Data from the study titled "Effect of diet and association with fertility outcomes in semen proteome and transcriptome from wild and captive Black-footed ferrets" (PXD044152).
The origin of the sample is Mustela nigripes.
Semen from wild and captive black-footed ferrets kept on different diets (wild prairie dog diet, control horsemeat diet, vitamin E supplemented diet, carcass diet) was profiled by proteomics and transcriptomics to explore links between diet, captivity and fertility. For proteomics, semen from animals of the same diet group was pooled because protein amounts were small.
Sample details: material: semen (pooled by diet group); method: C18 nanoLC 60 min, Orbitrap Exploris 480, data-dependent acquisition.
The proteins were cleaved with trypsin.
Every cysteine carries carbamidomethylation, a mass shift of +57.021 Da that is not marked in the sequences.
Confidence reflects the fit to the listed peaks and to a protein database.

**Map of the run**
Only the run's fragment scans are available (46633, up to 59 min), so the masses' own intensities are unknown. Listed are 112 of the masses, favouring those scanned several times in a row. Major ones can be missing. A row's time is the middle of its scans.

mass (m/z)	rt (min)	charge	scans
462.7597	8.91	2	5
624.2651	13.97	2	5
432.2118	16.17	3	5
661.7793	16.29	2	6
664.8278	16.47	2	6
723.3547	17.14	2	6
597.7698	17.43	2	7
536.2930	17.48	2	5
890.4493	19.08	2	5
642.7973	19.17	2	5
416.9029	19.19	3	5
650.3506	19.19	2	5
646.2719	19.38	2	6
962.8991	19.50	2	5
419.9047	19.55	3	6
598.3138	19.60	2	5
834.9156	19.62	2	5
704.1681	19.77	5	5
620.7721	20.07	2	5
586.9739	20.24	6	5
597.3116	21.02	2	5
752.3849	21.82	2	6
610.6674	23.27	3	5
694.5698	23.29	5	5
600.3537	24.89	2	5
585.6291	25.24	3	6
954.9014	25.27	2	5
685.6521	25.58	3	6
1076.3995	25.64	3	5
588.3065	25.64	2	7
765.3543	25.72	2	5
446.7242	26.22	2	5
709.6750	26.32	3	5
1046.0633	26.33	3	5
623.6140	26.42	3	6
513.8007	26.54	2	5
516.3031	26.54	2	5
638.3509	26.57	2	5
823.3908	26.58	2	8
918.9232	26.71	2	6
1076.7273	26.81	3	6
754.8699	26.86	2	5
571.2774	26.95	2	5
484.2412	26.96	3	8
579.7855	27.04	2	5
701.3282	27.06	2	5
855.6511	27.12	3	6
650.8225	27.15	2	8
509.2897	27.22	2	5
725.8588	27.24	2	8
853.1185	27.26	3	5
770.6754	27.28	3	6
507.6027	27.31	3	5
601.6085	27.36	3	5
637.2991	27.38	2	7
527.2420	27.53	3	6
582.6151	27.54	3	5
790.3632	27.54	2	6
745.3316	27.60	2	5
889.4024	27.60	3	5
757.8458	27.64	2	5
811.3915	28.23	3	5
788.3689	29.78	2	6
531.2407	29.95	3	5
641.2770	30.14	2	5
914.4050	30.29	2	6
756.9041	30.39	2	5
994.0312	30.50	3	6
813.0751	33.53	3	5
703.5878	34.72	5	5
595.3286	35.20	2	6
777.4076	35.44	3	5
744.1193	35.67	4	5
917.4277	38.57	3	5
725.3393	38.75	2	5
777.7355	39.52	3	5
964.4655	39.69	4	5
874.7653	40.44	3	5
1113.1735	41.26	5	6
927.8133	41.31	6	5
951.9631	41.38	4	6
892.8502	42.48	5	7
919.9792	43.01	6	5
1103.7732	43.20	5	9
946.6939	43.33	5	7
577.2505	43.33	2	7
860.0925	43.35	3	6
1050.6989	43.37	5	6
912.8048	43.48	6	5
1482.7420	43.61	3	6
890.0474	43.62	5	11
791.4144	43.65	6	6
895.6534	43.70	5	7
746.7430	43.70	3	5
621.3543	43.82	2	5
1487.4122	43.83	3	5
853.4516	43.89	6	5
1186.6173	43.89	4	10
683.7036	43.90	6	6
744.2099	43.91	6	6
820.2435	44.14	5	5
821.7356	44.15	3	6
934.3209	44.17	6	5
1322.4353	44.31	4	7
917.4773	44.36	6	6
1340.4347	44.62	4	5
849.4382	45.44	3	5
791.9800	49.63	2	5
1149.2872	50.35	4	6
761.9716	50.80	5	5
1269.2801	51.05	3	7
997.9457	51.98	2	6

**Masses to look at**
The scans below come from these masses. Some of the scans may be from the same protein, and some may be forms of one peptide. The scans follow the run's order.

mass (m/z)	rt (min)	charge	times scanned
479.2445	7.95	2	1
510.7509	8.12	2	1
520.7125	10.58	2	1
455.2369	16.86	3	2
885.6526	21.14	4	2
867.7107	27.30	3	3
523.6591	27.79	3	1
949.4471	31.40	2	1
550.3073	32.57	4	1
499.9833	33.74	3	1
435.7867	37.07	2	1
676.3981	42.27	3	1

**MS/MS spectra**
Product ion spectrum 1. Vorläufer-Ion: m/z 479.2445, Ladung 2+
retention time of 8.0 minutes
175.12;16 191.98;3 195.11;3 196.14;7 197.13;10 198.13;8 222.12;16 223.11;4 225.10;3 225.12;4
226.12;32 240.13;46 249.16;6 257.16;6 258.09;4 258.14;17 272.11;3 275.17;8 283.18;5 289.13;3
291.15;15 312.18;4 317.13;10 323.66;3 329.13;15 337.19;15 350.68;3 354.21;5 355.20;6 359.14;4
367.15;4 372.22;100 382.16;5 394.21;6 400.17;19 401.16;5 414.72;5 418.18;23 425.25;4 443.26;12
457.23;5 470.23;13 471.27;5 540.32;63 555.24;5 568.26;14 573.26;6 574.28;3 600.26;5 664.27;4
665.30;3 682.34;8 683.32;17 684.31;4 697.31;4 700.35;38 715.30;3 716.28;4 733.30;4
Proposed peptides: {"EKCPAPQK": "99%"}
Protein: Late cornified envelope-like proline-rich protein 1 (LOC101675221, A0A8U0T728, Mustela putorius)
Peak identities: PQ-CO internal at 198.13; PQ internal at 226.12; b2-H2O at 240.13; y2-H2O at 257.16; CP internal at 258.09; b2 at 258.14; y2 at 275.17; KC internal at 289.13; CPA internal at 329.13; y3-H2O at 354.21; y3-NH3 at 355.20; y3 at 372.22; PAPQ internal at 394.21; b3-H2O at 400.17; y7²⁺ at 414.72; b3 at 418.18; y4-H2O at 425.25; y4 at 443.26; KCPA internal at 457.23; y5 at 540.32; b5-H2O at 568.26; b6 at 683.32; y6 at 700.35

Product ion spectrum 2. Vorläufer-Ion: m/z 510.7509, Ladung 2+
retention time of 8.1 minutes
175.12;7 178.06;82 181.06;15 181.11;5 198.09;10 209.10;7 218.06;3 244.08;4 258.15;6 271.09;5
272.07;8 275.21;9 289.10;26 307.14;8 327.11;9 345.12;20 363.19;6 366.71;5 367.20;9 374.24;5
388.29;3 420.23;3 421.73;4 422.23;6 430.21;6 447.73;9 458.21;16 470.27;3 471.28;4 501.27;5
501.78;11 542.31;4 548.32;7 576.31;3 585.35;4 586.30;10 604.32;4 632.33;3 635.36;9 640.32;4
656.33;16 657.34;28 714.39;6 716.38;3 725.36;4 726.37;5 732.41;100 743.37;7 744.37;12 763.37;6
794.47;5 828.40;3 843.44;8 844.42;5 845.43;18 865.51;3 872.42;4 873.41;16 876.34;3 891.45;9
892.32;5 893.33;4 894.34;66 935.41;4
Proposed peptides: {"CQPSCLKK": "99%"}
Protein: Late cornified envelope-like proline-rich protein 1 (LOC101675221, A0A8U0T728, Mustela putorius)
Peak identities: b2-H2O at 271.09; b2-NH3 at 272.07; y2 at 275.21; b2 at 289.10; PSC-H2O internal at 327.11; PSC internal at 345.12; y6²⁺ at 366.71; y3 at 388.29; y7-H2O²⁺ at 421.73; y7-NH3²⁺ at 422.23; PSCL internal at 458.21; y4 at 548.32; PSCLK internal at 586.30; y5 at 635.36; y6-H2O at 714.39; y6 at 732.41; y7-NH3 at 843.44

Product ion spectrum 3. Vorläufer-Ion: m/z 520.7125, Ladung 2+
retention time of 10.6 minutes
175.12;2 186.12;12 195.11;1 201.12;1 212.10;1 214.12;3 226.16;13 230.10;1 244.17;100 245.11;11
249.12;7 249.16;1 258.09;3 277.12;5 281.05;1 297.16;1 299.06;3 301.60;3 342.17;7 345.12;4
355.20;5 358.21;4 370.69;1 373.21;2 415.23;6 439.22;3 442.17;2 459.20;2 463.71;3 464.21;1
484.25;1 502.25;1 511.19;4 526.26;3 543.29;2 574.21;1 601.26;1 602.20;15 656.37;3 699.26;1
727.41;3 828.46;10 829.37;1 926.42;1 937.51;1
Proposed peptides: {"CPSPCPPPE": "99%"}
Protein: Late cornified envelope-like proline-rich protein 1 (LOC101675221, A0A8U0T728, Mustela putorius)
Peak identities: a2 at 230.10; y2 at 245.11; b2 at 258.09; y3 at 342.17; b3 at 345.12; y4 at 439.22; b4 at 442.17; a5 at 574.21; b5 at 602.20; b6 at 699.26
Probably co-isolated: NVTAIQGPGGK [z=2] - b2 at 214.12; y4 at 358.21; y5 at 415.23; y6 at 543.29; y7 at 656.37; y8 at 727.41; y9 at 828.46

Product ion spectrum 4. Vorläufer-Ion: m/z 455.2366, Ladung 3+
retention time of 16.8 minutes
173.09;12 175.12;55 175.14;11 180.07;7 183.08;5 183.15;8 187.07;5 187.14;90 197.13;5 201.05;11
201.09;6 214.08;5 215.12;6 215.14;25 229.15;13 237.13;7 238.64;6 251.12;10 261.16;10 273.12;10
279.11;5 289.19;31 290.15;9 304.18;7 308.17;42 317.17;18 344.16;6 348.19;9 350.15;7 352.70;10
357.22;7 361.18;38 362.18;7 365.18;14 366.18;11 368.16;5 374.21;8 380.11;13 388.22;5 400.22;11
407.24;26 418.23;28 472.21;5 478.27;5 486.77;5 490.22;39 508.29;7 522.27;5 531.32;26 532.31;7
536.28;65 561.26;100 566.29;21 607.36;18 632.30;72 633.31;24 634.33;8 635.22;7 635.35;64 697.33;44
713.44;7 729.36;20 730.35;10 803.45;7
Proposed peptides: {"GIHVEVPAAEADR": "99%"}
Protein: Electron transfer flavoprotein subunit beta (ETFB, M3XQQ4, Mustela putorius)
Peak identities: AE-CO internal at 173.09; y1 at 175.12; AE-H2O internal at 183.08; AD internal at 187.07; VP internal at 197.13; AE internal at 201.09; HV internal at 237.13; y2-NH3 at 273.12; y2 at 290.15; b3 at 308.17; y3-NH3 at 344.16; y3 at 361.18; y7²⁺ at 365.18; HVE internal at 366.18; b4 at 407.24; y4-H2O at 472.21; y4 at 490.22; a5 at 508.29; b5 at 536.28; y5 at 561.26; a6 at 607.36; y6 at 632.30; b6 at 635.35; y7 at 729.36; b8 at 803.45

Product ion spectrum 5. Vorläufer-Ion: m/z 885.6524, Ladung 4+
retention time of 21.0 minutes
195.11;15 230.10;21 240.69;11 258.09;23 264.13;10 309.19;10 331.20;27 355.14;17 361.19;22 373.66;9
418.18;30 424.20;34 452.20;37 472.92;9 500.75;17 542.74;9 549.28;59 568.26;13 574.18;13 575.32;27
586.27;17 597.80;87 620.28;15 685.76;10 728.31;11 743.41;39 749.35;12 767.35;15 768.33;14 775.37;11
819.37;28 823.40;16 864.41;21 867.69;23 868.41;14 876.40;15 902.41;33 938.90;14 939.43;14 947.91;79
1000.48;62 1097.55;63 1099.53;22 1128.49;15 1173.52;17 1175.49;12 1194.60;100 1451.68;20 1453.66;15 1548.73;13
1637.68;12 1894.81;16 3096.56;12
Proposed peptides: {"EKCPAPQKCPPCPSPCPPPCPPPCPAPFPSK": "90%"}
Protein: Late cornified envelope-like proline-rich protein 1 (LOC101675221, A0A8U0T728, Mustela putorius)
Peak identities: PP internal at 195.11; CP-CO internal at 230.10; CP internal at 258.09; y3 at 331.20; CPP internal at 355.14; b3 at 418.18; PPCP internal at 452.20; y9²⁺ at 500.75; y10²⁺ at 549.28; y5 at 575.32; b5 at 586.27; y11²⁺ at 597.80; PPPCPA internal at 620.28; y7 at 743.41; b14²⁺ at 819.37; y15²⁺ at 823.40; b16-H2O²⁺ at 938.90; b16²⁺ at 947.91; y9 at 1000.48; y10 at 1097.55; y11 at 1194.60; y13 at 1451.68; b12 at 1453.66; y14 at 1548.73; b16 at 1894.81

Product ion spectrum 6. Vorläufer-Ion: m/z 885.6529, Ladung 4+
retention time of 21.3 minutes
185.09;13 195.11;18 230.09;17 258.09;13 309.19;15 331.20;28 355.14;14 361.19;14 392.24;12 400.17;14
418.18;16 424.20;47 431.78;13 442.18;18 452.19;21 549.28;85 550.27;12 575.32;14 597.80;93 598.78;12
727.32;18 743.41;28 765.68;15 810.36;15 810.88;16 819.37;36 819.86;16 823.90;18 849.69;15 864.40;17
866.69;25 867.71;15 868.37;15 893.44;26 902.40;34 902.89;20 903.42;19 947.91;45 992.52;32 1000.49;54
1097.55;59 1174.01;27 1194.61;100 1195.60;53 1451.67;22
Same precursor as scan 5 and at about the same time. Recurring here: that scan's y5, y7, y9, y10, y10²⁺, y11, y11²⁺ and y13.
Proposed peptides: {"EKCPAPQKCPPCPSPCPPPCPPPCPAPFPSK": "90%"}
Protein: Late cornified envelope-like proline-rich protein 1 (LOC101675221, A0A8U0T728, Mustela putorius)
Peak identities: PS internal at 185.09; PP internal at 195.11; CP-CO internal at 230.09; CP internal at 258.09; y3 at 331.20; b3-H2O at 400.17; b3 at 418.18; y10²⁺ at 549.28; y5 at 575.32; y11²⁺ at 597.80; b10²⁺ at 598.78; b12²⁺ at 727.32; y7 at 743.41; b14-H2O²⁺ at 810.36; b14²⁺ at 819.37; y8 at 903.42; b16²⁺ at 947.91; y9 at 1000.49; y10 at 1097.55; y11 at 1194.61; y13 at 1451.67

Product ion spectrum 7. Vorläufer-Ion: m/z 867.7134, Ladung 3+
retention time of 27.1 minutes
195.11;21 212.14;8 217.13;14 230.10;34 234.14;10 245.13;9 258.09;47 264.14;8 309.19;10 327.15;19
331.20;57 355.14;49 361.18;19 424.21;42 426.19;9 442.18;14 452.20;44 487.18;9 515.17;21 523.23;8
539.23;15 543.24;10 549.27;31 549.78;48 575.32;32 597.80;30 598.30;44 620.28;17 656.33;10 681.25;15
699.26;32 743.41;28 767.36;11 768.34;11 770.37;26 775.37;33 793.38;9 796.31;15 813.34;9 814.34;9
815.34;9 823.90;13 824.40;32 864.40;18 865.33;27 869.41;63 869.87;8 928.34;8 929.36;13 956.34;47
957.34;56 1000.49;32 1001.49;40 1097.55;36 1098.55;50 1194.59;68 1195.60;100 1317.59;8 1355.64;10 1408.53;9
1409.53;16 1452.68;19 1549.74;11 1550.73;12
Compared with scan 5, this peptide measures about 938.46 Da lighter. Shared peaks include that scan's y3, y5, y7, y9, y10, y10²⁺, y11 and y11²⁺. Shifted by that mass: that scan's b16 to 956.34 (b8 here).
Proposed peptides: {"CPPCPSPCPPPCPPPCPAPFPSK": "99%"}
Protein: Late cornified envelope-like proline-rich protein 1 (LOC101675221, A0A8U0T728, Mustela putorius)
Peak identities: a2 at 230.10; y2 at 234.14; b2 at 258.09; a3 at 327.15; y3 at 331.20; b3 at 355.14; PCPS internal at 442.18; PPCP internal at 452.20; a4 at 487.18; b4 at 515.17; PPCPA internal at 523.23; PPCPS internal at 539.23; y10²⁺ at 549.27; y5 at 575.32; y11²⁺ at 597.80; PPPCPA internal at 620.28; b6-H2O at 681.25; b6 at 699.26; y7 at 743.41; b7 at 796.31; a8 at 928.34; b8 at 956.34; b8 iso1 at 957.34; y9 at 1000.49; y9 iso1 at 1001.49; y10 at 1097.55; y10 iso1 at 1098.55; y11 at 1194.59

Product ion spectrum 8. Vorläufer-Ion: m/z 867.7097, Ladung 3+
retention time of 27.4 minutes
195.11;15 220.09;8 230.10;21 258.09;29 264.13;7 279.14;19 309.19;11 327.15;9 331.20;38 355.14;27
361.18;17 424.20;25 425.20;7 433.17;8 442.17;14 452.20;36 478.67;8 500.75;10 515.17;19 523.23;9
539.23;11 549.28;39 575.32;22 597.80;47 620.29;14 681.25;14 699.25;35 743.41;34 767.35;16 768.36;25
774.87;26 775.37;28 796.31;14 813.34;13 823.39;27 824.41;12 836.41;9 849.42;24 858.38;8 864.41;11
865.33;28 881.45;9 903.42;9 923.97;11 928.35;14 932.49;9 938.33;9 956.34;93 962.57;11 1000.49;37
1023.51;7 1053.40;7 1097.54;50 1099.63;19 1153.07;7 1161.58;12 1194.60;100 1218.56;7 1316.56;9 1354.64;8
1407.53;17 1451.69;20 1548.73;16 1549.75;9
The same precursor as scan 7 and at about the same time. The peaks in common include scan 7's y3, y5, y7, y9, y10, y10²⁺, y11 and y11²⁺.
Proposed peptides: {"CPPCPSPCPPPCPPPCPAPFPSK": "98%"}
Protein: Late cornified envelope-like proline-rich protein 1 (LOC101675221, A0A8U0T728, Mustela putorius)
Peak identities: PP internal at 195.11; a2 at 230.10; b2 at 258.09; a3 at 327.15; y3 at 331.20; b3 at 355.14; PCPS internal at 442.17; PPCP internal at 452.20; y9²⁺ at 500.75; b4 at 515.17; PPCPA internal at 523.23; PPCPS internal at 539.23; y10²⁺ at 549.28; y5 at 575.32; y11²⁺ at 597.80; PPPCPA internal at 620.29; b6-H2O at 681.25; b6 at 699.25; y7 at 743.41; y14²⁺ at 774.87; y14²⁺ iso1 at 775.37; b7 at 796.31; y15²⁺ at 823.39; y16²⁺ at 903.42; b8-H2O at 938.33; b8 at 956.34; y9 at 1000.49; b9 at 1053.40; y10 at 1097.54; y11 at 1194.60; y12 at 1354.64; b12 at 1407.53; y13 at 1451.69; y14 at 1548.73

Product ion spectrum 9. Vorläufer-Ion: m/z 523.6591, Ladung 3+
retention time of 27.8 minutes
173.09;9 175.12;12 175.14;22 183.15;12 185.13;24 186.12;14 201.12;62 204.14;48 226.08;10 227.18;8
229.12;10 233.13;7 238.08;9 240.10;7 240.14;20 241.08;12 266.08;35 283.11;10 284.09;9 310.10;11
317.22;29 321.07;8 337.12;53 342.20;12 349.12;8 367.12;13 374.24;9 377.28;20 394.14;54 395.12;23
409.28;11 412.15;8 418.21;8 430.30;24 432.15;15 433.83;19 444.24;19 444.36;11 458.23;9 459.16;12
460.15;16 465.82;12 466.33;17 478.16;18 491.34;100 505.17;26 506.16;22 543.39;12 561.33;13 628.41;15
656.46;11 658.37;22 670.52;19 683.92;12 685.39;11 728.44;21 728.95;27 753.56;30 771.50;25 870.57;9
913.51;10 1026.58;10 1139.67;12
Proposed peptides: {"LAEKEKVDLLLLGK": "99%"}
Protein: Electron transfer flavoprotein subunit beta (ETFB, M3XQQ4, Mustela putorius)
Peak identities: b2 at 185.13; y2-H2O at 186.12; y2 at 204.14; y3 at 317.22; DLL internal at 342.20; y4 at 430.30; y5 at 543.39; b10-H2O²⁺ at 561.33; y11²⁺ at 628.41; y6 at 656.46; y12-H2O²⁺ at 683.92; y13²⁺ at 728.44; y13²⁺ iso1 at 728.95; y7 at 771.50; y8 at 870.57; b8 at 913.51; b9 at 1026.58; b10 at 1139.67

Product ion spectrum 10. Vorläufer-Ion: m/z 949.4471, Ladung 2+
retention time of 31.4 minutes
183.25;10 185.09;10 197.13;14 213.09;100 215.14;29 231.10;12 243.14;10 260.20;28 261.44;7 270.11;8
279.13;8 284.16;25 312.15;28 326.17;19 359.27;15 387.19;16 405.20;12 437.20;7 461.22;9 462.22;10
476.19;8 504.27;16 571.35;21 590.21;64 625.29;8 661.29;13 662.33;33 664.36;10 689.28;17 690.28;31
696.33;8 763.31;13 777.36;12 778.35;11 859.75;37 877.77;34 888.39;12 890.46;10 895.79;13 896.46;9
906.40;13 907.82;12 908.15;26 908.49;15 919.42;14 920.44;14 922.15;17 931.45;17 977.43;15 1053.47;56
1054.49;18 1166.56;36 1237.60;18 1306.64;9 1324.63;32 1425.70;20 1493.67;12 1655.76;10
Proposed peptides: {"ELTETSAIFEDGTVEEK": "99%"}
Protein: Flavin-containing monooxygenase (FMO2, M3YVY2, Mustela putorius)
Peak identities: a2 at 215.14; b2 at 243.14; b3-H2O at 326.17; y3-H2O at 387.19; y3 at 405.20; y4 at 504.27; y6 at 662.33; y7 at 777.36; y8-H2O at 888.39; y8 at 906.40; y9 at 1053.47; y10 at 1166.56; y11 at 1237.60; y12-H2O at 1306.64; y12 at 1324.63; y13 at 1425.70; y15 at 1655.76

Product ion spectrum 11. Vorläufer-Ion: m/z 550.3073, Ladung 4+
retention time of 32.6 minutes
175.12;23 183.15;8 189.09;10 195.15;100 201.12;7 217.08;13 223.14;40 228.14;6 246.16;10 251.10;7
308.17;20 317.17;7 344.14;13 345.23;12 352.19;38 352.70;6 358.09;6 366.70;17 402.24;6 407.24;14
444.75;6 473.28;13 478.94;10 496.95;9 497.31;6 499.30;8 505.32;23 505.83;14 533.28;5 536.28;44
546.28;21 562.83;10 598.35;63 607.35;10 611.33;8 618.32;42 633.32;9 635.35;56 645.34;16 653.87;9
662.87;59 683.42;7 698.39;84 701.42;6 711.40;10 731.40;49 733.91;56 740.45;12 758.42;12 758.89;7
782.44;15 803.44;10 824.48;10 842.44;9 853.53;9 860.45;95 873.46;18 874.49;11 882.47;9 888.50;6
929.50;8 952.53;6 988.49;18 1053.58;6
Compared with scan 4, the neutral mass is about 834.51 Da heavier. The peaks in common include scan 4's b3, b4, b5, b6, b8 and y1. Moved by the same mass, divided by the ion's charge: that scan's y7²⁺ to 782.44 (y15²⁺ here).
Proposed peptides: {"GIHVEVPAAEADRLGPLQVAR": "99%"}
Protein: Electron transfer flavoprotein subunit beta (ETFB, M3XQQ4, Mustela putorius)
Peak identities: y1 at 175.12; QV internal at 228.14; y2 at 246.16; b3 at 308.17; y3 at 345.23; b7²⁺ at 366.70; b4 at 407.24; y4 at 473.28; y9²⁺ at 505.32; b5 at 536.28; y10²⁺ at 562.83; y11²⁺ at 598.35; a6 at 607.35; b6 at 635.35; y12-H2O²⁺ at 653.87; y12²⁺ at 662.87; y6 at 683.42; y13²⁺ at 698.39; y14²⁺ at 733.91; y7 at 740.45; y15²⁺ at 782.44; b8 at 803.44; y8 at 853.53; b9 at 874.49

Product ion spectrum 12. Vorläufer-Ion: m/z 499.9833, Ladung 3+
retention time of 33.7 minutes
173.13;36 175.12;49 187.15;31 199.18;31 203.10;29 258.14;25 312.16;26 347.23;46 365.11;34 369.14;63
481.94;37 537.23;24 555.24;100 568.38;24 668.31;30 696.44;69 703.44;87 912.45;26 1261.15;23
Proposed peptides: {"KVAVIGAGVSGLVSLK": "90%"}
Protein: Flavin-containing monooxygenase (FMO2, M3YVY2, Mustela putorius)
Peak identities: SGL internal at 258.14; y3 at 347.23; b6 at 568.38; b8 at 696.44; y7 at 703.44

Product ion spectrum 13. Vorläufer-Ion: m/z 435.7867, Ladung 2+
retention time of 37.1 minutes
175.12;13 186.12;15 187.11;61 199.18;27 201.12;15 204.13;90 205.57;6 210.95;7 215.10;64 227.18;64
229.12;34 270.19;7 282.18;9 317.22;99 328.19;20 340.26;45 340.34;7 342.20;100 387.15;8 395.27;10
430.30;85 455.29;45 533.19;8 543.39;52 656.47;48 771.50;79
Relative to scan 9, the neutral mass is about 698.40 Da lighter. The peaks in common include that scan's y2, y3, y4, y5, y6 and y7. Moved by the same mass: that scan's b9 to 328.19 (b3 here).
Proposed peptides: {"VDLLLLGK": "99%"}
Protein: Electron transfer flavoprotein subunit beta (ETFB, M3XQQ4, Mustela putorius)
Peak identities: y2-H2O at 186.12; a2 at 187.11; LL-CO internal at 199.18; DL-CO internal at 201.12; y2 at 204.13; b2 at 215.10; LL internal at 227.18; DL internal at 229.12; y3 at 317.22; b3 at 328.19; LLL internal at 340.26; DLL internal at 342.20; y4 at 430.30; DLLL internal at 455.29; y5 at 543.39; y6 at 656.47; y7 at 771.50

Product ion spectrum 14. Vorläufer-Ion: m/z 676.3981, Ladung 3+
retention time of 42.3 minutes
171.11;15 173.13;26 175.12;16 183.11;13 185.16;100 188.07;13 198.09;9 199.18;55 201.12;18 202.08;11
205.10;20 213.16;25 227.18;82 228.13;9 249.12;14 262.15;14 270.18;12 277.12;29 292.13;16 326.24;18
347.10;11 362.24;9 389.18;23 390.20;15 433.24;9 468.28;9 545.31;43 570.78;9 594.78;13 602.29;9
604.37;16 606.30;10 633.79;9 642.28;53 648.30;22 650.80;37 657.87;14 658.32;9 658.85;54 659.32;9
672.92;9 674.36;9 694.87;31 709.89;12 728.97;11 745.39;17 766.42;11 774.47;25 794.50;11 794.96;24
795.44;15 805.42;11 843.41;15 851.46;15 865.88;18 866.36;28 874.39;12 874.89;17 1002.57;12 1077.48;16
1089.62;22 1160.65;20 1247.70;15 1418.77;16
Proposed peptides: {"ILVIGLGNSASDIAVELSKK": "99%"}
Protein: Flavin-containing monooxygenase (FMO2, M3YVY2, Mustela putorius)
Peak identities: a2 at 199.18; b2 at 227.18; GLG internal at 228.13; VIG internal at 270.18; b3 at 326.24; y3 at 362.24; y10²⁺ at 545.31; y5 at 604.37; y14²⁺ at 709.89; y15²⁺ at 766.42; y7 at 774.47; y17²⁺ at 851.46; y9 at 1002.57; y10 at 1089.62; y11 at 1160.65; y12 at 1247.70; y14 at 1418.77

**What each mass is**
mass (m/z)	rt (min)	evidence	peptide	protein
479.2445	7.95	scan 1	EKCPAPQK	Late cornified envelope-like proline-rich protein 1 (A0A8U0T728)
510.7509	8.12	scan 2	CQPSCLKK	Late cornified envelope-like proline-rich protein 1 (A0A8U0T728)
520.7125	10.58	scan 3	CPSPCPPPE	Late cornified envelope-like proline-rich protein 1 (A0A8U0T728)
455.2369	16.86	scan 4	GIHVEVPAAEADR	ETFB
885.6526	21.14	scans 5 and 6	EKCPAPQKCPPCPSPCPPPCPPPCPAPFPSK	Late cornified envelope-like proline-rich protein 1 (A0A8U0T728)
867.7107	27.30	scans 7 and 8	CPPCPSPCPPPCPPPCPAPFPSK	Late cornified envelope-like proline-rich protein 1 (A0A8U0T728)
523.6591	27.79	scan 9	LAEKEKVDLLLLGK	ETFB
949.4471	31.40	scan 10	ELTETSAIFEDGTVEEK	FMO2
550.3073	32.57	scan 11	GIHVEVPAAEADRLGPLQVAR	ETFB
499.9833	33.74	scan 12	KVAVIGAGVSGLVSLK	FMO2
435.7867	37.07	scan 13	VDLLLLGK	ETFB
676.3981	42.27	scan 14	ILVIGLGNSASDIAVELSKK	FMO2

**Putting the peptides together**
- Scans 1, 2, 3, 5, 6, 7 and 8: 5 peptides of Late cornified envelope-like proline-rich protein 1 (LOC101675221, A0A8U0T728, Mustela putorius). These scans cover residues 31-38, 50-80 and 90-98 of its 98 residues.
- Scans 4, 9, 11 and 13: 4 peptides of Electron transfer flavoprotein subunit beta (ETFB, M3XQQ4, Mustela putorius). These scans cover residues 114-134 and 139-152 of its 283 residues.
- Scans 10, 12 and 14: 3 peptides of Flavin-containing monooxygenase (FMO2, M3YVY2, Mustela putorius). These scans cover residues 4-19, 187-206 and 305-321 of its 539 residues.